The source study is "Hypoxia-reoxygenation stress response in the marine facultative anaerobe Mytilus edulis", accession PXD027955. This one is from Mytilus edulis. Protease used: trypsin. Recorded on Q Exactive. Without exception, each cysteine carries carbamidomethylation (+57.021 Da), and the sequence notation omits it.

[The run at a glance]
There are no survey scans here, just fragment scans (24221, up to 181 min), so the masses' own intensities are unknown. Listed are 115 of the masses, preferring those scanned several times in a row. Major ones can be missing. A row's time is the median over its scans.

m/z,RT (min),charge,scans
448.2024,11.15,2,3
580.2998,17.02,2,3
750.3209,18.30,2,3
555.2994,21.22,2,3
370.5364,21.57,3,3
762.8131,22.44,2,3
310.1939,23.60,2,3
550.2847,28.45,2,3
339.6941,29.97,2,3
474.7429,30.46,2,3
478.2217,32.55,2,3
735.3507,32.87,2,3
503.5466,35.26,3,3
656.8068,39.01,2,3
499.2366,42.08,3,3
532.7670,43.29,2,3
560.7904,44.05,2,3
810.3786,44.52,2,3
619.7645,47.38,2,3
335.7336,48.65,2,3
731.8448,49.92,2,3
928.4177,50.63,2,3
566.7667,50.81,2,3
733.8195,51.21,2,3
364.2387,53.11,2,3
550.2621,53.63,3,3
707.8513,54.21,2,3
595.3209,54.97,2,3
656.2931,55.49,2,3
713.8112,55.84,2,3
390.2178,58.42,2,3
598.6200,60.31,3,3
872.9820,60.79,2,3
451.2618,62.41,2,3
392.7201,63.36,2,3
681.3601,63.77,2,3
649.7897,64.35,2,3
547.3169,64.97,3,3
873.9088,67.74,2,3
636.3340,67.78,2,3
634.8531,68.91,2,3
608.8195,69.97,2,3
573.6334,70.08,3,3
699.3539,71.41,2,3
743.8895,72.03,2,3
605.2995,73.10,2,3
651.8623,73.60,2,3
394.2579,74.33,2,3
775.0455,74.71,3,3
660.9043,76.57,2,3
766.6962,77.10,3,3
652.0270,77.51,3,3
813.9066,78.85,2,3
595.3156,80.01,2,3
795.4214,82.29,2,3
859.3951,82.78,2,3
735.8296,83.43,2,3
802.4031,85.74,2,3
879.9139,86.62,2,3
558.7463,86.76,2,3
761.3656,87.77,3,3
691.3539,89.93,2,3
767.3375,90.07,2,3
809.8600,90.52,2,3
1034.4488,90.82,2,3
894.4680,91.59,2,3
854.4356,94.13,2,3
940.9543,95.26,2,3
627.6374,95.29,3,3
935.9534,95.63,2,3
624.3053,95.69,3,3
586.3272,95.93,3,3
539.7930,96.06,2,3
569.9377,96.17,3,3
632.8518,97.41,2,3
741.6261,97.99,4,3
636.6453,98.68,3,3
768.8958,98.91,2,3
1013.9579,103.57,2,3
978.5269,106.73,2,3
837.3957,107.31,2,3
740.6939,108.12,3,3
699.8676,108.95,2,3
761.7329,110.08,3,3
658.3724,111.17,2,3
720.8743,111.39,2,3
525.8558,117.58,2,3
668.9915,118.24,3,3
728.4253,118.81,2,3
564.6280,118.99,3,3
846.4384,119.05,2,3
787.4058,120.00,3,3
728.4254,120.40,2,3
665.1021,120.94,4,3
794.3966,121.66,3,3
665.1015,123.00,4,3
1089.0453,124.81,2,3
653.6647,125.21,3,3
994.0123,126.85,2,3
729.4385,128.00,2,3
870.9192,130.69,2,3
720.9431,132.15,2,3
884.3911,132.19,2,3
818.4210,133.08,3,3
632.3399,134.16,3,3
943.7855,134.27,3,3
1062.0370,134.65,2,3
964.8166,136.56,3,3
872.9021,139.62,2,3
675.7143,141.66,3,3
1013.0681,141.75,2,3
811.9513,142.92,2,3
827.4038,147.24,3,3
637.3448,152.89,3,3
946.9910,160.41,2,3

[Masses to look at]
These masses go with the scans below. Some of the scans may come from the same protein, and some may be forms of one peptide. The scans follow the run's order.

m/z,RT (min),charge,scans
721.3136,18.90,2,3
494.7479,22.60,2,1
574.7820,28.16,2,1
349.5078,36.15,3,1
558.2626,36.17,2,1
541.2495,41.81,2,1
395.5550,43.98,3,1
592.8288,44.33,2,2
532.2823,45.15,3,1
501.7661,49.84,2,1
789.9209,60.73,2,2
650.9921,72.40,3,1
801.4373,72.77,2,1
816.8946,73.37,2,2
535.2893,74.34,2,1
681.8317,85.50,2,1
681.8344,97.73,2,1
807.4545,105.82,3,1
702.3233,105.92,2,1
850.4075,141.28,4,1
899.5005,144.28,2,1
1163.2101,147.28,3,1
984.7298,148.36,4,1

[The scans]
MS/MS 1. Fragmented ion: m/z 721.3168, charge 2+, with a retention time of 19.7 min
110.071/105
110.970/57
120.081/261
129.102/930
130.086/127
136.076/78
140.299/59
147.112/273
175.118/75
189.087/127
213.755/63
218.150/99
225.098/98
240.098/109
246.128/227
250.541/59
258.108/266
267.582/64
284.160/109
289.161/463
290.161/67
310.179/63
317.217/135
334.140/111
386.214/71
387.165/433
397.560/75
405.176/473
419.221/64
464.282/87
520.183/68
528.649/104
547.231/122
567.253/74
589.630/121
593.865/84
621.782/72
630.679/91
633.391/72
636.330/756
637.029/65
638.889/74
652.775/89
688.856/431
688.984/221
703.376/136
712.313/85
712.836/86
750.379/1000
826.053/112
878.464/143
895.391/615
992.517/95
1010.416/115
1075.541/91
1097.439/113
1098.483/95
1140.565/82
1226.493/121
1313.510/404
Assigned peaks:
- 136.08: imm Y
- 175.12: y1
- 289.16: y3
- 387.17: y4-17
- 547.23: b5
- 567.25: y5
- 712.31: p-18^2
- 895.39: y8
- 1010.42: y9
- 1097.44: y10
- 1226.49: y11
- 1313.51: y12
Best hit: KSESDAQEYDGGR
Probability: 99%
Could also be: n/a
Source protein: protein disulfide-isomerase (MEDL_3783, A0A8S3PWP0)

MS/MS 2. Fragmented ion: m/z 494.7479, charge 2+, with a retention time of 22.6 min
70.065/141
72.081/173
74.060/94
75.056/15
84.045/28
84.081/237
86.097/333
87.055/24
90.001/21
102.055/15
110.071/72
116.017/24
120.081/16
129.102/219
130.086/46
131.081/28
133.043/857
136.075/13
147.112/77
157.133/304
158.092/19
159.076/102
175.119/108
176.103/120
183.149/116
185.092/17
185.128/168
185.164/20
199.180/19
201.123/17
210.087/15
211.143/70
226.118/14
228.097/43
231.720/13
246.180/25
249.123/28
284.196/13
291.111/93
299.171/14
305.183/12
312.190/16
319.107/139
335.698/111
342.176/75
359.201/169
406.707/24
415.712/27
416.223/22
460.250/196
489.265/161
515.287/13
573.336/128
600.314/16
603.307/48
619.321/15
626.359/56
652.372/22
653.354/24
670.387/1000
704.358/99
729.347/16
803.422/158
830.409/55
Assigned peaks: none
Best hit: no confident match

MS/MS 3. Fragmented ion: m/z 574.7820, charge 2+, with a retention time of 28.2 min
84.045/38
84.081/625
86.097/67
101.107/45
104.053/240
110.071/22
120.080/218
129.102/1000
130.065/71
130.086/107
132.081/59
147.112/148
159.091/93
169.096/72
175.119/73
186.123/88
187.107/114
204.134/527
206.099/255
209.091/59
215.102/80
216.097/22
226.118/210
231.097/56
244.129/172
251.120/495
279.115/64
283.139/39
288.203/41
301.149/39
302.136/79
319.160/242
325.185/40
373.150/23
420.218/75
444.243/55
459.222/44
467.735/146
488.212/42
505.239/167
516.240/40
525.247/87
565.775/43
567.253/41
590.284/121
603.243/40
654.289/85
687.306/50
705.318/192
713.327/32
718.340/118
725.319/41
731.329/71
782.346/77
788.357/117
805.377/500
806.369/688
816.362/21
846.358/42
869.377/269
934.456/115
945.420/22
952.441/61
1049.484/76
Assigned peaks:
- 84.05: imm E-18
- 84.08: imm K-17
- 101.11: imm K
- 129.10: y1-18
- 130.09: y1-17
- 147.11: y1
- 159.09: imm W
- 186.12: y2-18
- 187.11: a2
- 204.13: y2
- 215.10: b2
- 301.15: y3-18
- 302.14: y3-17
- 319.16: y3
- 325.19: b3-18
- 373.15: AWD internal
- 444.24: b4
- 459.22: y8-17^2
- 467.74: y8^2
- 488.21: y4-17
- 505.24: y4
- 516.24: y9-18^2
- 525.25: y9^2
- 565.78: p-18^2
- 687.31: y6-18
- 705.32: y6
- 788.36: y7-18
- 806.37: y7
- 934.46: y8
- 945.42: b8
- 1049.48: y9
Best hit: VDKTEAWDGK
Probability: 99%
Could also be: n/a
Source protein: protein disulfide-isomerase (MEDL_3783, A0A8S3PWP0)

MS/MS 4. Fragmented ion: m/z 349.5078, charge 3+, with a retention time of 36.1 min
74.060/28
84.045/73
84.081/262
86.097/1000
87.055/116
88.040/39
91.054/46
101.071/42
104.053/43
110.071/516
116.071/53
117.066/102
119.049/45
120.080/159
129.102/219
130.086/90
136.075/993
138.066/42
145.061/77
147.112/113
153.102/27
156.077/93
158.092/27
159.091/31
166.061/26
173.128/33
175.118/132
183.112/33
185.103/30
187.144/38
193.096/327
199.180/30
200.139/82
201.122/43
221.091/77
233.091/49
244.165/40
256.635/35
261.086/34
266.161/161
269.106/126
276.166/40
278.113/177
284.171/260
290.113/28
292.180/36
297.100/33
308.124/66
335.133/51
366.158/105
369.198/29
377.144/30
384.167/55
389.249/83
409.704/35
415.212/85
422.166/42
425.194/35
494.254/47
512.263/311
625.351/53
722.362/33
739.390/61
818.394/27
Assigned peaks:
- 74.06: y1^2
- 84.08: imm K-17
- 86.10: imm L/I
- 87.06: imm N
- 104.05: imm M
- 110.07: imm H
- 117.07: a2
- 129.10: y1-18
- 130.09: y1-17
- 136.08: imm Y
- 145.06: b2
- 147.11: y1
- 193.10: GY-28 internal
- 221.09: GY internal
- 256.64: y4^2
- 266.16: y2-18
- 269.11: MH internal
- 278.11: YN internal
- 284.17: y2
- 290.11: b3-18
- 308.12: b3
- 335.13: GYN internal
- 366.16: PMH internal
- 415.21: y3
- 422.17: b4
- 494.25: y4-18
- 512.26: y4
- 625.35: y5
- 722.36: y6-17
- 739.39: y6
Best hit: SGYNLPMHK
Probability: 99%
Could also be: n/a
Source protein: RP-L4e (MEDL_41054, A0A8S3T394)

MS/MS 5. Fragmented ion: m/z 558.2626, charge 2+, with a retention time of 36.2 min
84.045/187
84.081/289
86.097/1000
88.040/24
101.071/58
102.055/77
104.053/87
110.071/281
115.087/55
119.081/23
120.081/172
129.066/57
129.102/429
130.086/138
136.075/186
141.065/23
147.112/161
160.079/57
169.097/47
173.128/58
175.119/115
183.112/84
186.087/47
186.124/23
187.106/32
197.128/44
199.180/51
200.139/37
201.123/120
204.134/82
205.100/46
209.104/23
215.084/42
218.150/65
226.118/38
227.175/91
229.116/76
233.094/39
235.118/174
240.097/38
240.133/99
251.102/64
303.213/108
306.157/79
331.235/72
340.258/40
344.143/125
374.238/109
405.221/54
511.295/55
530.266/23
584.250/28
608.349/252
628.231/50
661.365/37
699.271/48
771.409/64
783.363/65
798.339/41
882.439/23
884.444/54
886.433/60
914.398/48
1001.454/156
Assigned peaks: none
Best hit: no reliable match
A peptide near this m/z would explain some peaks: IDDYPHAVGK, 2+, precursor 557.78. Ions: y1 147.11, y2 204.13, b2 229.12, b3 344.14, y4 374.24, y5 511.30, y6 608.35, y7 771.41

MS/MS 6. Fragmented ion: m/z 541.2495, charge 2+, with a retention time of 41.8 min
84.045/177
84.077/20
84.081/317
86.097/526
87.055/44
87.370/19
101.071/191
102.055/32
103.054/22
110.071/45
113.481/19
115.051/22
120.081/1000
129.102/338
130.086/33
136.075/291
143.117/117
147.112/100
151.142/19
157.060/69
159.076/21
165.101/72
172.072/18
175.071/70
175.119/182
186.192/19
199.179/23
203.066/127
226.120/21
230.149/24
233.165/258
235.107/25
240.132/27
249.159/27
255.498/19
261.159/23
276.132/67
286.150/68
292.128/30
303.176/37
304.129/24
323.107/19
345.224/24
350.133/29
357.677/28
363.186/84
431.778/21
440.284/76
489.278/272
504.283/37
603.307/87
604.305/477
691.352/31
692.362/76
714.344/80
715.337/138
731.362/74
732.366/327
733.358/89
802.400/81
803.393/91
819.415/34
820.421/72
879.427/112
Assigned peaks:
- 84.05: imm Q-17
- 101.07: imm Q
- 120.08: imm F
- 175.07: a2
- 175.12: y1
- 203.07: b2
- 276.13: FQ internal
- 286.15: y2-17
- 303.18: y2
- 350.13: b3
- 357.68: y6-18^2
- 489.28: y4
- 604.31: y5
- 714.34: y6-18
- 715.34: y6-17
- 732.37: y6
- 879.43: y7
Best hit: SDFQDSVQR
Probability: 99%
Could also be: n/a
Source protein: STX7 (MEDL_38127, A0A8S3T341)

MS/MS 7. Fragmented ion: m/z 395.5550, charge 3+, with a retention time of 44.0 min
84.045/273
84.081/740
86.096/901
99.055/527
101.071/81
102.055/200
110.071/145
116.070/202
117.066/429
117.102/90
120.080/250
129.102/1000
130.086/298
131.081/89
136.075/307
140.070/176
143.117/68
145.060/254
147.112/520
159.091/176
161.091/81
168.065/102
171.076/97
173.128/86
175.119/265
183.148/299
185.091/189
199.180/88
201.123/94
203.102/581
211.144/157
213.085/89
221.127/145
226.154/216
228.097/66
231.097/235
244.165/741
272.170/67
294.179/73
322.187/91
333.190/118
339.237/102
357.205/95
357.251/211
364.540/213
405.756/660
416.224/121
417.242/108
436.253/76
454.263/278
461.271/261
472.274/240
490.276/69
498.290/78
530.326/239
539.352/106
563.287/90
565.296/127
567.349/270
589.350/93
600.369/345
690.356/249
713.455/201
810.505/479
Assigned peaks:
- 84.05: imm E-18
- 84.08: imm K-17
- 86.10: imm L/I
- 102.06: imm E
- 117.07: a2
- 129.10: y1-18
- 130.09: y1-17
- 145.06: b2
- 147.11: y1
- 226.15: y2-18
- 228.10: b3-18
- 244.17: y2
- 339.24: y3-18
- 357.25: y3
- 405.76: y7^2
- 454.26: y4-18
- 461.27: y8-18^2
- 472.27: y4
- 567.35: PLKDL internal
- 600.37: y5
- 713.46: y6
- 810.51: y7
Best hit: GSTEPLKDLPK
Probability: 99%
Could also be: n/a
Source protein: protein disulfide-isomerase (MEDL_3783, A0A8S3PWP0)

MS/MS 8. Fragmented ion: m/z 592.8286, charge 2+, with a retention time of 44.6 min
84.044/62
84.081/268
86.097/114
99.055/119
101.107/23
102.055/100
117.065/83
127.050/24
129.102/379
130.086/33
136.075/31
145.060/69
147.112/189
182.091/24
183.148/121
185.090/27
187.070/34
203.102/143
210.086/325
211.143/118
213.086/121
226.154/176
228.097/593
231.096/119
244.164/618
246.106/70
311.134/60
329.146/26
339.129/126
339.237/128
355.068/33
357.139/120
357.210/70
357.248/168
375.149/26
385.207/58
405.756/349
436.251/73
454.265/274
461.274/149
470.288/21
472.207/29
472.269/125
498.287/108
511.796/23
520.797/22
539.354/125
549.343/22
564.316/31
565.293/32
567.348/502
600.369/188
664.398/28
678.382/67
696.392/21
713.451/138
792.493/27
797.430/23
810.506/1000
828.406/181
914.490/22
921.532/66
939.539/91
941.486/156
The same neutral mass as scan 7, in a different charge state. Shared peaks include that scan's y1, y2, y3, y4, y5, y6, y7 and y7^2.
Assigned peaks:
- 84.04: imm E-18
- 84.08: imm K-17
- 86.10: imm L/I
- 101.11: imm K
- 102.06: imm E
- 117.07: a2
- 127.05: b2-18
- 129.10: y1-18
- 130.09: y1-17
- 145.06: b2
- 147.11: y1
- 183.15: PL-28 internal
- 203.10: TE-28 internal
- 211.14: PL internal
- 213.09: TE-18 internal
- 226.15: y2-18
- 228.10: b3-18
- 231.10: TE internal
- 244.16: y2
- 246.11: b3
- 339.24: y3-18
- 357.14: b4-18
- 357.21: LKD internal
- 357.25: y3
- 375.15: b4
- 405.76: y7^2
- 454.27: y4-18
- 461.27: y8-18^2
- 472.21: b5
- 472.27: y4
- 511.80: y9-18^2
- 520.80: y9^2
- 564.32: y10^2
- 567.35: PLKDL internal
- 600.37: y5
- 664.40: PLKDLP internal
- 713.45: y6
- 792.49: y7-18
- 810.51: y7
- 828.41: b8
- 921.53: y8-18
- 939.54: y8
- 941.49: b9
Best hit: GSTEPLKDLPK
Probability: 99%
Could also be: n/a
Source protein: protein disulfide-isomerase (MEDL_3783, A0A8S3PWP0)

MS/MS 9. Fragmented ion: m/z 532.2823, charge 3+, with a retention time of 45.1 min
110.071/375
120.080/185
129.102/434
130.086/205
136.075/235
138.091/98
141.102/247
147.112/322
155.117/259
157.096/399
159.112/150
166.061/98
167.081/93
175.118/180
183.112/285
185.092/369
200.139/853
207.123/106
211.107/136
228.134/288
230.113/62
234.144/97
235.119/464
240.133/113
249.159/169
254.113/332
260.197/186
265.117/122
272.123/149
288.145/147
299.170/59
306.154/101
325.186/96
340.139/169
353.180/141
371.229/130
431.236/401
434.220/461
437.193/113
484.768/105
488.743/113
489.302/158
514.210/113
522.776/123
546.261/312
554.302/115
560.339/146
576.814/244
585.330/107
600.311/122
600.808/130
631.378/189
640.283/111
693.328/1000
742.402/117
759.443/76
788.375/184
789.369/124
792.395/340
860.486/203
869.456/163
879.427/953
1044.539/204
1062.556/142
Assigned peaks:
- 110.07: imm H
- 129.10: y1-18
- 130.09: y1-17
- 147.11: y1
- 200.14: a2
- 211.11: b2-17
- 228.13: b2
- 260.20: y2
- 299.17: b3
- 306.15: APH internal
- 371.23: y3-17
- 437.19: PHW[+15.9949] internal
- 489.30: y4
- 522.78: y9-18^2
- 560.34: y5
- 600.31: y10^2
- 600.81: y10^2 isotope
- 631.38: y6
- 742.40: y7-17
- 860.49: y8
- 1044.54: y9-18
- 1062.56: y9
Best hit: NLAPHW[+15.9949]TQAATQLK
Probability: 75%
Could also be: n/a
Source protein: protein disulfide-isomerase (MEDL_3783, A0A8S3PWP0), if the peptide is right

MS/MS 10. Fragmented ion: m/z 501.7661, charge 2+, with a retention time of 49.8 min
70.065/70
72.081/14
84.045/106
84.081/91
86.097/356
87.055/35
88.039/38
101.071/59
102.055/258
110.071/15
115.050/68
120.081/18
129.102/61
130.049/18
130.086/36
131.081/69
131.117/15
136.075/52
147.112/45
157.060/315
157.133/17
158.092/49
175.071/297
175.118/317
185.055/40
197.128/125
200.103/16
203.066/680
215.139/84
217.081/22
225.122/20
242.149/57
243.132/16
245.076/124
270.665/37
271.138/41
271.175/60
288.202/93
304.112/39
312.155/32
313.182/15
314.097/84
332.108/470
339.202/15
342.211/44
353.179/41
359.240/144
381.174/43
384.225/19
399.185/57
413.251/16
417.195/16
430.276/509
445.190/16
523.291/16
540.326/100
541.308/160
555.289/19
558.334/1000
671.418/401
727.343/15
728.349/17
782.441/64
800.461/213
Assigned peaks:
- 84.05: imm E-18
- 86.10: imm L/I
- 88.04: imm D
- 101.07: imm Q
- 102.06: imm E
- 158.09: y1-17
- 175.07: a2
- 175.12: y1
- 185.06: b2-18
- 200.10: QA internal
- 203.07: b2
- 215.14: EI-28 internal
- 217.08: DE-28 internal
- 225.12: EI-18 internal
- 242.15: IQ internal
- 243.13: EI internal
- 245.08: DE internal
- 271.14: QAA internal
- 271.18: y2-17
- 288.20: y2
- 304.11: a3
- 314.10: b3-18
- 332.11: b3
- 342.21: y3-17
- 359.24: y3
- 384.23: IQAA internal
- 413.25: y4-17
- 417.20: a4
- 430.28: y4
- 445.19: b4
- 541.31: y5-17
- 558.33: y5
- 671.42: y6
- 800.46: y7
Best hit: SDEIQAAIR
Probability: 99%
Could also be: n/a
Source protein: RP-L4e (MEDL_41054, A0A8S3T394)

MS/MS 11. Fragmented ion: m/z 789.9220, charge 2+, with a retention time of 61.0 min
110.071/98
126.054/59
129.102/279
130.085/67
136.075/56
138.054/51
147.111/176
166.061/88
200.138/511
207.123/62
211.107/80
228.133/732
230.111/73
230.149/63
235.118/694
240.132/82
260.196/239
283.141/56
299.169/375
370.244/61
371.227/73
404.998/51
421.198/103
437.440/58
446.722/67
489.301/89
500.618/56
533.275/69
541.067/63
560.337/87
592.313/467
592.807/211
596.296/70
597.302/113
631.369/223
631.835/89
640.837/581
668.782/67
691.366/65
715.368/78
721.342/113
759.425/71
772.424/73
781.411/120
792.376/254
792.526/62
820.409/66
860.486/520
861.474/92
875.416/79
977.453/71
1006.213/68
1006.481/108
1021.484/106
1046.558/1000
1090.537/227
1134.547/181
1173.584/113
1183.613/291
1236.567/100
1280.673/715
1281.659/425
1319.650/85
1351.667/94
Assigned peaks:
- 110.07: imm H
- 129.10: y1-18
- 130.09: y1-17
- 147.11: y1
- 200.14: a2
- 207.12: PH-28 internal
- 211.11: b2-17
- 228.13: b2
- 230.11: TQ internal
- 235.12: PH internal
- 260.20: y2
- 299.17: b3
- 370.24: y3-18
- 371.23: y3-17
- 421.20: PHW internal
- 489.30: y4
- 533.28: b5
- 560.34: y5
- 592.31: y10^2
- 596.30: b11^2
- 631.37: y6
- 631.84: y11-18^2
- 640.84: y11^2
- 721.34: PHWTQA internal
- 759.43: y7
- 781.41: p-17^2
- 820.41: b7
- 860.49: y8
- 1046.56: y9
- 1090.54: b10
- 1173.58: b11-18
- 1183.61: y10
- 1280.67: y11
- 1319.65: b12
Best hit: NLAPHWTQAATQLK
Probability: 99%
Could also be: n/a
Source protein: protein disulfide-isomerase (MEDL_3783, A0A8S3PWP0)

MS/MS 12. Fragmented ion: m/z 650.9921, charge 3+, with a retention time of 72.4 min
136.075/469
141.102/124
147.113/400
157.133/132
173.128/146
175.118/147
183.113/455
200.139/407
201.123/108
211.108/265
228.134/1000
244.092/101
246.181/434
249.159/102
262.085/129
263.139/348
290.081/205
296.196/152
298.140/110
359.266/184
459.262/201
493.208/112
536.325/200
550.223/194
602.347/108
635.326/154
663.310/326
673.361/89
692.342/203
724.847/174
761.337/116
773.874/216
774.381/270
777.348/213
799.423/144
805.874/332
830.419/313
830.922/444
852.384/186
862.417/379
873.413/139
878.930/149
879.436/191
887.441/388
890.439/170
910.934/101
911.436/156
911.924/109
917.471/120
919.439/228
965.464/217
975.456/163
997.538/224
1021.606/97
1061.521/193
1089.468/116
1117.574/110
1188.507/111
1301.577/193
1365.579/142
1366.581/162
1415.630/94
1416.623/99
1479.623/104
Assigned peaks:
- 136.08: imm Y
- 147.11: y1
- 200.14: a2
- 211.11: b2-17
- 228.13: b2
- 246.18: y2
- 359.27: y3
- 550.22: YDRD internal
- 602.35: y5
- 773.87: y13-64^2
- 774.38: y13-64^2 isotope
- 805.87: y13^2
- 830.42: y14-64^2
- 830.92: y14-64^2 isotope
- 862.42: y14^2
- 873.41: b7-17
- 887.44: y15-64^2
- 890.44: b7
- 910.93: y15-17^2
- 911.44: y15-17^2 isotope
- 919.44: y15^2
- 1061.52: y9
Best hit: INLYDRDPTNM[+15.9949]NELVK
Probability: 99%
Could also be: n/a
Source protein: CAV3 (MEDL_66556, A0A8S3VEB4)

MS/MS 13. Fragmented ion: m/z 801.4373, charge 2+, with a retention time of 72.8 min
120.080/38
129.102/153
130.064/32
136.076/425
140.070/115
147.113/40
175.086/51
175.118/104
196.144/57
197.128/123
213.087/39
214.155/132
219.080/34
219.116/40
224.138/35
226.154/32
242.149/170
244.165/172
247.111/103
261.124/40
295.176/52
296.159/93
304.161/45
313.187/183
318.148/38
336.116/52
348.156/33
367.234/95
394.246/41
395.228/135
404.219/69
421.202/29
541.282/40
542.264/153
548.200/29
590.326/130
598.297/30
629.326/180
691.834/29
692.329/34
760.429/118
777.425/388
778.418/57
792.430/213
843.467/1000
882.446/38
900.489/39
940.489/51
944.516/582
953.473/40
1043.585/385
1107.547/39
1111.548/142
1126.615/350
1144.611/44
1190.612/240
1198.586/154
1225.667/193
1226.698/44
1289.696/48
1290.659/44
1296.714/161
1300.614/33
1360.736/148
Assigned peaks:
- 175.12: y1
- 214.16: a2
- 219.12: VM[+15.9949]-28 internal
- 224.14: b2-18
- 242.15: b2
- 247.11: VM[+15.9949] internal
- 295.18: b3-18
- 296.16: b3-17
- 313.19: b3
- 318.15: AVM[+15.9949] internal
- 348.16: M[+15.9949]VT internal
- 394.25: b4-18
- 395.23: b4-17
- 541.28: b5-18
- 542.26: b5-17
- 590.33: y5
- 792.43: p-18^2
- 843.47: y8
- 944.52: y9
- 1043.59: y10
- 1126.62: y11-64
- 1190.61: y11
- 1289.70: y12
- 1360.74: y13
Best hit: QLAVM[+15.9949]VTPGVSQSLR
Probability: 99%
Could also be: n/a
Source protein: glycogenin glucosyltransferase (MEDL_15825, A0A8S3R298)

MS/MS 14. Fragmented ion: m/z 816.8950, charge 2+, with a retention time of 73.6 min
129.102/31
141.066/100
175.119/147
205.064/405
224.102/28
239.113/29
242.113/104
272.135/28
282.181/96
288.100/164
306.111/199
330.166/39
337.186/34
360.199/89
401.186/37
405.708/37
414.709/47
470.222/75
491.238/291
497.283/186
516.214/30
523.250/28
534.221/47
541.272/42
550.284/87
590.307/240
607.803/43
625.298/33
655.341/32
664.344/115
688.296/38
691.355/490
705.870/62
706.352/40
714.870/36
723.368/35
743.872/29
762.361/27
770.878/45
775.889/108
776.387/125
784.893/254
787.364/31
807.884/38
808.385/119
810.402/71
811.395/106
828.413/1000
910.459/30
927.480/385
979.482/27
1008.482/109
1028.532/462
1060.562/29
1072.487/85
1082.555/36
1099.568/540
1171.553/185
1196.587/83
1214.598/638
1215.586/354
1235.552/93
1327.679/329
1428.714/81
Assigned peaks:
- 141.07: b2-64
- 175.12: y1
- 205.06: b2
- 239.11: HT internal
- 242.11: b3-64
- 272.14: y2-17
- 288.10: b3-18
- 306.11: b3
- 330.17: TLD internal
- 360.20: y3
- 401.19: b4-18
- 405.71: y7-18^2
- 414.71: y7^2
- 470.22: b5-64
- 491.24: y4
- 516.21: b5-18
- 534.22: b5
- 550.28: y10^2
- 590.31: y5
- 607.80: y11^2
- 655.34: y12-18^2
- 664.34: y12^2
- 688.30: b7-18
- 691.36: y6
- 705.87: y13-18^2
- 706.35: y13-17^2
- 714.87: y13^2
- 784.89: p-64^2
- 787.36: b8-18
- 807.88: p-18^2
- 808.39: p-17^2
- 810.40: y7-18
- 811.40: y7-17
- 828.41: y7
- 910.46: y8-17
- 927.48: y8
- 979.48: b10-64
- 1028.53: y9
- 1099.57: y10
- 1196.59: y11-18
- 1214.60: y11
- 1327.68: y12
- 1428.71: y13
Best hit: M[+15.9949]GTLDATVHTVMANR
Probability: 99%
Could also be: n/a
Source protein: protein disulfide-isomerase (MEDL_3783, A0A8S3PWP0)
Probably co-isolated: VSLVYGQM[+15.9949]NEPPGAR, 2+, precursor 817.40. Ions: y5 497.28, b9 1008.48, y10 1072.49, y11 1235.55

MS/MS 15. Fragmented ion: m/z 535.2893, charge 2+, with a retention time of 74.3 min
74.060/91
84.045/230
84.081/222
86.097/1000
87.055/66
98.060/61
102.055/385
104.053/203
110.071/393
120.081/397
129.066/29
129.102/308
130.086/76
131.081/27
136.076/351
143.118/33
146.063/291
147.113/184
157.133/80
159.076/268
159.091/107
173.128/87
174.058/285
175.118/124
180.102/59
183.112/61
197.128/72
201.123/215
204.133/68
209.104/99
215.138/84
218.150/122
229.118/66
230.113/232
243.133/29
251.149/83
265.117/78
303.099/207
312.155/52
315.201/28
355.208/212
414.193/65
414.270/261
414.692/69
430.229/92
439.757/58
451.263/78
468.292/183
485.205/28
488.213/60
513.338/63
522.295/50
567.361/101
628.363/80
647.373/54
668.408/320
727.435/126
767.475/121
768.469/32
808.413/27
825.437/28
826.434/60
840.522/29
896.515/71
Assigned peaks:
- 74.06: imm T
- 84.05: imm E-18
- 84.08: imm K-17
- 86.10: imm L/I
- 102.06: imm E
- 104.05: imm M
- 110.07: imm H
- 129.10: y1-18
- 130.09: y1-17
- 146.06: a1
- 147.11: y1
- 174.06: b1
- 201.12: y2-17
- 209.10: HA internal
- 218.15: y2
- 229.12: EV internal
- 251.15: LH internal
- 303.10: b2
- 355.21: y3
- 439.76: y8-18^2
- 451.26: y4-17
- 468.29: y4
- 485.21: b4-18
- 567.36: y5
- 668.41: y6
- 767.48: y7
- 896.52: y8
Best hit: [+42.0106]-MEVTVLHAK
Probability: 99%
Could also be: n/a
Source protein: very-long-chain enoyl-CoA reductase (MEDL_17053, A0A8S3R6L9)

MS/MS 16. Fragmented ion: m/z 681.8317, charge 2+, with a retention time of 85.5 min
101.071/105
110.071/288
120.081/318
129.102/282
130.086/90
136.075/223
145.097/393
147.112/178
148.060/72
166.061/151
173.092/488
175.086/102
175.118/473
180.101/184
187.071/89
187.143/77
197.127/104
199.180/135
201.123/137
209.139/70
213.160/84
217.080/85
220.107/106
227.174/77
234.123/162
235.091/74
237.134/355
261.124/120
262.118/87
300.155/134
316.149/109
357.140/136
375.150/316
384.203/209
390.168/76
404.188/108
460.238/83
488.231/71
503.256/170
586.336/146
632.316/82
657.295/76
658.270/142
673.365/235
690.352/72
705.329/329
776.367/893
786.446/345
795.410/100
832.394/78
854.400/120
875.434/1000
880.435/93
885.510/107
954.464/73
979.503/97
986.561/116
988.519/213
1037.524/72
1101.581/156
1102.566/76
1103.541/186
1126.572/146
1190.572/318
Assigned peaks:
- 145.10: a2
- 173.09: b2
- 175.12: y1
- 213.16: IV internal
- 316.15: SDI internal
- 357.14: b4-18
- 375.15: b4
- 404.19: y3
- 460.24: a5
- 488.23: b5
- 503.26: y4
- 705.33: y5
- 776.37: y6
- 875.43: y7
- 988.52: y8
- 1103.54: y9
- 1190.57: y10
Best hit: TASDIVAW[+15.9949]VNDR
Probability: 90%
Could also be: n/a
Source protein: protein disulfide-isomerase (MEDL_3783, A0A8S3PWP0)

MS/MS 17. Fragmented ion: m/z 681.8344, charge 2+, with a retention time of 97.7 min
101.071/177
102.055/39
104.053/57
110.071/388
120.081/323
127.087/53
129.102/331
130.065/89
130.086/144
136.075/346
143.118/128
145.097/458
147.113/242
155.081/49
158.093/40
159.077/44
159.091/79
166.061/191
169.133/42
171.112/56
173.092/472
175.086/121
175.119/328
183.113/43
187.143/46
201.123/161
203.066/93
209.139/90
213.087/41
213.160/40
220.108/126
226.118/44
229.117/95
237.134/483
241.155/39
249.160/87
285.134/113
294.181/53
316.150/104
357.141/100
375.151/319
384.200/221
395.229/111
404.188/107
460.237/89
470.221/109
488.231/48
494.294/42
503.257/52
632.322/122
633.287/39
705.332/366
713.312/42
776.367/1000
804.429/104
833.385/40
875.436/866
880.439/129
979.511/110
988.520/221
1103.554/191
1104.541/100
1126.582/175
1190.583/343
The same precursor as scan 16, but 12 min later. Recurring here: that scan's y3, y4, y5, y6, y7, y8, y9 and y10.
Assigned peaks:
- 143.12: VA-28 internal
- 145.10: a2
- 155.08: b2-18
- 158.09: y1-17
- 159.08: AS internal
- 159.09: imm W
- 171.11: VA internal
- 173.09: b2
- 175.12: y1
- 201.12: DI-28 internal
- 203.07: SD internal
- 213.16: IV internal
- 229.12: DI internal
- 316.15: SDI internal
- 357.14: b4-18
- 375.15: b4
- 404.19: y3
- 460.24: a5
- 470.22: b5-18
- 488.23: b5
- 503.26: y4
- 705.33: y5
- 776.37: y6
- 875.44: y7
- 988.52: y8
- 1103.55: y9
- 1190.58: y10
Best hit: TASDIVAW[+15.9949]VNDR
Probability: 90%
Could also be: n/a
Source protein: protein disulfide-isomerase (MEDL_3783, A0A8S3PWP0)

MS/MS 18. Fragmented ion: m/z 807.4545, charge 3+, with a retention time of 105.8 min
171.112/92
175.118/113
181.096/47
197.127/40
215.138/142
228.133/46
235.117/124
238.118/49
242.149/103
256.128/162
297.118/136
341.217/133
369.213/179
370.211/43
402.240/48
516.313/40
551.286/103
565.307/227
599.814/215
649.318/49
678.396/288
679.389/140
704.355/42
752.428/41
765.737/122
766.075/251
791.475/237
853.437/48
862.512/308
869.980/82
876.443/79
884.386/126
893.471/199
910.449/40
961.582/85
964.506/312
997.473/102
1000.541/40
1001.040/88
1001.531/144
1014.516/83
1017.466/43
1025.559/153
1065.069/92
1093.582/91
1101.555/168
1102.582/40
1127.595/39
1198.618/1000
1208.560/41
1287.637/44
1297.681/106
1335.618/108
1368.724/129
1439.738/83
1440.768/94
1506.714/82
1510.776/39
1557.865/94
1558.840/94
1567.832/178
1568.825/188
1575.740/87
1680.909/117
Assigned peaks: none
Best hit: unknown

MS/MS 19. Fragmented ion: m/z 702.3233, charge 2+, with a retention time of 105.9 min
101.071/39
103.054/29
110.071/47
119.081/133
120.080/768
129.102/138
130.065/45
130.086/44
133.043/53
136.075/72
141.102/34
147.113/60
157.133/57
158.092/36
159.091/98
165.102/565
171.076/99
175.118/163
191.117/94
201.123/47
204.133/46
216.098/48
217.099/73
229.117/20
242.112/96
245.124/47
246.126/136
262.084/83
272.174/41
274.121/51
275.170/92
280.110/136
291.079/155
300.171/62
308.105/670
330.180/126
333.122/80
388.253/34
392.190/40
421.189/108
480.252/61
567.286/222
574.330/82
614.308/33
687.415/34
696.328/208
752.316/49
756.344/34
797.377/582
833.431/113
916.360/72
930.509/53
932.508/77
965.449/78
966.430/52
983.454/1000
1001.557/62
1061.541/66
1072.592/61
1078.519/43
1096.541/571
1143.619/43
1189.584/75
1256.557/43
Assigned peaks:
- 120.08: imm F
- 133.04: imm C(cam)
- 158.09: y1-17
- 159.09: imm W
- 175.12: y1
- 245.12: y2-17
- 246.13: CI-28 internal
- 272.17: IW-28 internal
- 274.12: CI internal
- 280.11: a2
- 300.17: IW internal
- 308.11: b2
- 392.19: y3-17
- 421.19: b3
- 480.25: y4
- 567.29: y5
- 696.33: y6
- 797.38: y7
- 965.45: y8-18
- 966.43: y8-17
- 983.45: y8
- 1078.52: y9-18
- 1096.54: y9
- 1256.56: y10
Best hit: FCIWTESAFSR
Probability: 99%
Could also be: n/a
Source protein: RP-L4e (MEDL_41054, A0A8S3T394)

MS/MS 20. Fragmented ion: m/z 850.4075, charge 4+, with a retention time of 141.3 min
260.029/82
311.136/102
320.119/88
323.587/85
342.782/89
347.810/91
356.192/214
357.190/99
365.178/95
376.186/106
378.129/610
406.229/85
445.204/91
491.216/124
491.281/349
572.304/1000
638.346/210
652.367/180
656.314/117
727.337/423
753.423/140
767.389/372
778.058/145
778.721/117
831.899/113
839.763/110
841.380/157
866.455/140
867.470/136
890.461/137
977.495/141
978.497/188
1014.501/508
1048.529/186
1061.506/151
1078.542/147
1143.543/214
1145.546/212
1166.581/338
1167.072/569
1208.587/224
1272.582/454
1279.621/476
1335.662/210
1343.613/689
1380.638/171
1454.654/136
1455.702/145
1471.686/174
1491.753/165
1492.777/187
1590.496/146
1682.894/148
Assigned peaks:
- 376.19: b3
- 406.23: y4
- 491.22: b4
- 652.37: y6
- 753.42: y7
- 778.06: y22^3
- 890.46: y8
- 977.50: y9
- 978.50: y9 isotope
- 1048.53: y10
- 1166.58: y22^2
- 1335.66: y12
- 1491.75: y14
Best hit: VQ[+0.9840]FDDIFAEPVGTHSFDGVWTASHTVFTGTK with an M+1 precursor
Probability: 70%
Could also be: VQFDDIFAEPVGTHSFDGVWTASHTVFTGTK with an M+2 precursor, probability 15%
Source protein: CAV3 (MEDL_66556, A0A8S3VEB4)

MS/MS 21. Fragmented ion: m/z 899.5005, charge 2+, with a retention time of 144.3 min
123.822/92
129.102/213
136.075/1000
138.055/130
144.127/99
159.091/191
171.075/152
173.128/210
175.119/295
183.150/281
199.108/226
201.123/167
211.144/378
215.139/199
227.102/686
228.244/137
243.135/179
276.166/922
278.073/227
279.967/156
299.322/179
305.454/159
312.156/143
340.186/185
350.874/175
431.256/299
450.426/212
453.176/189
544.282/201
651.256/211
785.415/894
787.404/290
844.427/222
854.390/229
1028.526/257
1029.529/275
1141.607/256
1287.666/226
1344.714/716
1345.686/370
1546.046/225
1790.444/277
Assigned peaks:
- 175.12: y1
- 183.15: a2
- 211.14: b2
- 276.17: y2
- 340.19: b3
- 785.42: y7
- 1344.71: y12
Best hit: IPEIGFLEIPSLPDTR with an M+1 precursor
Probability: 75%
Could also be: n/a
Source protein: DUF7064 domain-containing protein (MEDL_12730, A0A8S3QS58), if the peptide is right

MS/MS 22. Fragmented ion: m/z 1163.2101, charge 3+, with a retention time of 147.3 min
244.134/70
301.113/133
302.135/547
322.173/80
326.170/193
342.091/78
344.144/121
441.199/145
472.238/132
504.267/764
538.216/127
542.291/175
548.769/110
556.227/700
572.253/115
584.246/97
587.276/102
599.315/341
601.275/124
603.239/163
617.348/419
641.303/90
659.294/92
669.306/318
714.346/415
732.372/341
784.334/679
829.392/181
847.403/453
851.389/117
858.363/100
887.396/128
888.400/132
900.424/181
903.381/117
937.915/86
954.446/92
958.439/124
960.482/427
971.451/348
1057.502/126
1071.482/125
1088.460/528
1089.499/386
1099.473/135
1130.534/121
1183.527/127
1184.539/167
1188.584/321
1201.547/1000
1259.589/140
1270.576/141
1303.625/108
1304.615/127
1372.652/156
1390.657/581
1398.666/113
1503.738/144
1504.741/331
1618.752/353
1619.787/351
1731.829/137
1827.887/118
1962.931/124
Assigned peaks:
- 301.11: DGQ internal
- 302.14: b3
- 326.17: PVE internal
- 344.14: VED internal
- 441.20: PVED internal
- 472.24: y8-17^2
- 504.27: y4
- 556.23: PVEDD internal
- 601.28: b11^2
- 603.24: b5
- 617.35: y5
- 669.31: PVEDDI internal
- 732.37: y6
- 829.39: y7-18
- 847.40: y7
- 903.38: b8
- 960.48: y8
- 1088.46: b10
- 1183.53: b11-18
- 1184.54: b11-18 isotope
- 1188.58: y10
- 1201.55: b11
- 1303.63: y11
- 1372.65: y12-18
- 1390.66: y12
- 1503.74: y13
- 1618.75: y14
- 1731.83: y15
Best hit: TEAWDGKDGQLPVEDDIDLSDVELDDLKDEL
Probability: 99%
Could also be: n/a
Source protein: protein disulfide-isomerase (MEDL_3783, A0A8S3PWP0)

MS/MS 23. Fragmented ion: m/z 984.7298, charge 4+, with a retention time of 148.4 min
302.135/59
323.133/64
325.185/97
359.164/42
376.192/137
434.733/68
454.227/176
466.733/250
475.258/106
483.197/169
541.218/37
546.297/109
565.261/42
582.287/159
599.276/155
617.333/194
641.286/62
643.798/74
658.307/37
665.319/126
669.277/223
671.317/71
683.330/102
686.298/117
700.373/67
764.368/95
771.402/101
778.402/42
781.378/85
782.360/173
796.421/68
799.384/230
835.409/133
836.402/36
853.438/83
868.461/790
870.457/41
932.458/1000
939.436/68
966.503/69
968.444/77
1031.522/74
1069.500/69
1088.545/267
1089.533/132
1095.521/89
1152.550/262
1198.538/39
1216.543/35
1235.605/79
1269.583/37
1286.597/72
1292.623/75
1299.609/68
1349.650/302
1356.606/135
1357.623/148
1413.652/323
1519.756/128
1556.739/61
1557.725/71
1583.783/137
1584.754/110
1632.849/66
Assigned peaks:
- 302.14: TEA internal
- 325.19: PNL internal
- 359.16: y3-17
- 376.19: y3
- 434.73: y9-64^2
- 454.23: PNLE internal
- 466.73: y9^2
- 475.26: y4
- 483.20: b4-17
- 546.30: y5
- 582.29: PNLEQ internal
- 617.33: y6
- 658.31: a5
- 669.28: b5-17
- 683.33: PNLEQT internal
- 686.30: b5
- 700.37: y7-64
- 764.37: y7
- 781.38: b6-18
- 782.36: b6-17
- 799.38: b6
- 835.41: y8
- 868.46: y9-64
- 932.46: y9
- 968.44: b7-17
- 1031.52: y10-64
- 1088.55: y11-64
- 1095.52: y10
- 1152.55: y11
- 1198.54: b9-17
- 1235.61: y12-64
- 1286.60: b10
- 1299.61: y12
- 1349.65: y14-64
- 1357.62: b11
- 1413.65: y14
- 1519.76: y16-64
- 1632.85: y17-64
Best hit: QQWGWLWTEAAAQPNLEQTLGIGGFGYPAM[+15.9949]AAVNSR with an M+1 precursor
Probability: 75%
Could also be: QQWGWLWTEAAAQPN[+0.9840]LEQTLGIGGFGYPAM[+15.9949]AAVNSR, probability 10%
Source protein: protein disulfide-isomerase (MEDL_3783, A0A8S3PWP0)

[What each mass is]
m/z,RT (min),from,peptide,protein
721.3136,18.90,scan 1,KSESDAQEYDGGR,protein disulfide-isomerase (A0A8S3PWP0)
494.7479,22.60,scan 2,unknown,-
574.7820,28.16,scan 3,VDKTEAWDGK,protein disulfide-isomerase (A0A8S3PWP0)
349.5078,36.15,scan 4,SGYNLPMHK,RP-L4e (A0A8S3T394)
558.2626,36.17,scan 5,unknown,-
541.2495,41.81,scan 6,SDFQDSVQR,STX7 (A0A8S3T341)
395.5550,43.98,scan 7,GSTEPLKDLPK,protein disulfide-isomerase (A0A8S3PWP0)
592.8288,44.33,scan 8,GSTEPLKDLPK,protein disulfide-isomerase (A0A8S3PWP0)
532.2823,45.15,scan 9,NLAPHW[+15.9949]TQAATQLK (uncertain),"protein disulfide-isomerase (A0A8S3PWP0), if the peptide is right"
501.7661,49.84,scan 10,SDEIQAAIR,RP-L4e (A0A8S3T394)
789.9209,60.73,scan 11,NLAPHWTQAATQLK,protein disulfide-isomerase (A0A8S3PWP0)
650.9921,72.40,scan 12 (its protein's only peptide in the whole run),INLYDRDPTNM[+15.9949]NELVK,CAV3 (A0A8S3VEB4) (rests on one peptide)
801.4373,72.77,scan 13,QLAVM[+15.9949]VTPGVSQSLR,glycogenin glucosyltransferase (A0A8S3R298)
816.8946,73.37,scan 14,M[+15.9949]GTLDATVHTVMANR,protein disulfide-isomerase (A0A8S3PWP0)
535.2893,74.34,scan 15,[+42.0106]-MEVTVLHAK,very-long-chain enoyl-CoA reductase (A0A8S3R6L9)
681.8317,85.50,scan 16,TASDIVAW[+15.9949]VNDR,protein disulfide-isomerase (A0A8S3PWP0)
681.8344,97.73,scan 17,TASDIVAW[+15.9949]VNDR,protein disulfide-isomerase (A0A8S3PWP0)
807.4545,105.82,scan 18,unknown,-
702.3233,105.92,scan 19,FCIWTESAFSR,RP-L4e (A0A8S3T394)
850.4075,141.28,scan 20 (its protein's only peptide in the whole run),VQ[+0.9840]FDDIFAEPVGTHSFDGVWTASHTVFTGTK with an M+1 precursor (uncertain),CAV3 (A0A8S3VEB4) (rests on one peptide)
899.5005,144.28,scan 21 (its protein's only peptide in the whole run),IPEIGFLEIPSLPDTR with an M+1 precursor (uncertain),"DUF7064 domain-containing protein (A0A8S3QS58), if the peptide is right (rests on one peptide)"
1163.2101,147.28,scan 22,TEAWDGKDGQLPVEDDIDLSDVELDDLKDEL,protein disulfide-isomerase (A0A8S3PWP0)
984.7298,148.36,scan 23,QQWGWLWTEAAAQPNLEQTLGIGGFGYPAM[+15.9949]AAVNSR with an M+1 precursor (uncertain),protein disulfide-isomerase (A0A8S3PWP0)

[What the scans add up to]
- Scans 1, 3, 7, 8, 11, 14, 16, 17, 22 and 23: 8 peptides of protein disulfide-isomerase (MEDL_3783, A0A8S3PWP0). These scans cover residues 52-65, 70-84, 101-125, 187-222 and 250-294 of its 294 residues. Scan 9 may belong here too.
- Scans 4, 10 and 19: 3 peptides of RP-L4e (MEDL_41054, A0A8S3T394). These scans cover residues 258-268, 284-292 and 304-312 of its 394 residues.
- Scans 12 and 20: 2 peptides of CAV3 (MEDL_66556, A0A8S3VEB4). These scans cover residues 59-105 of its 279 residues.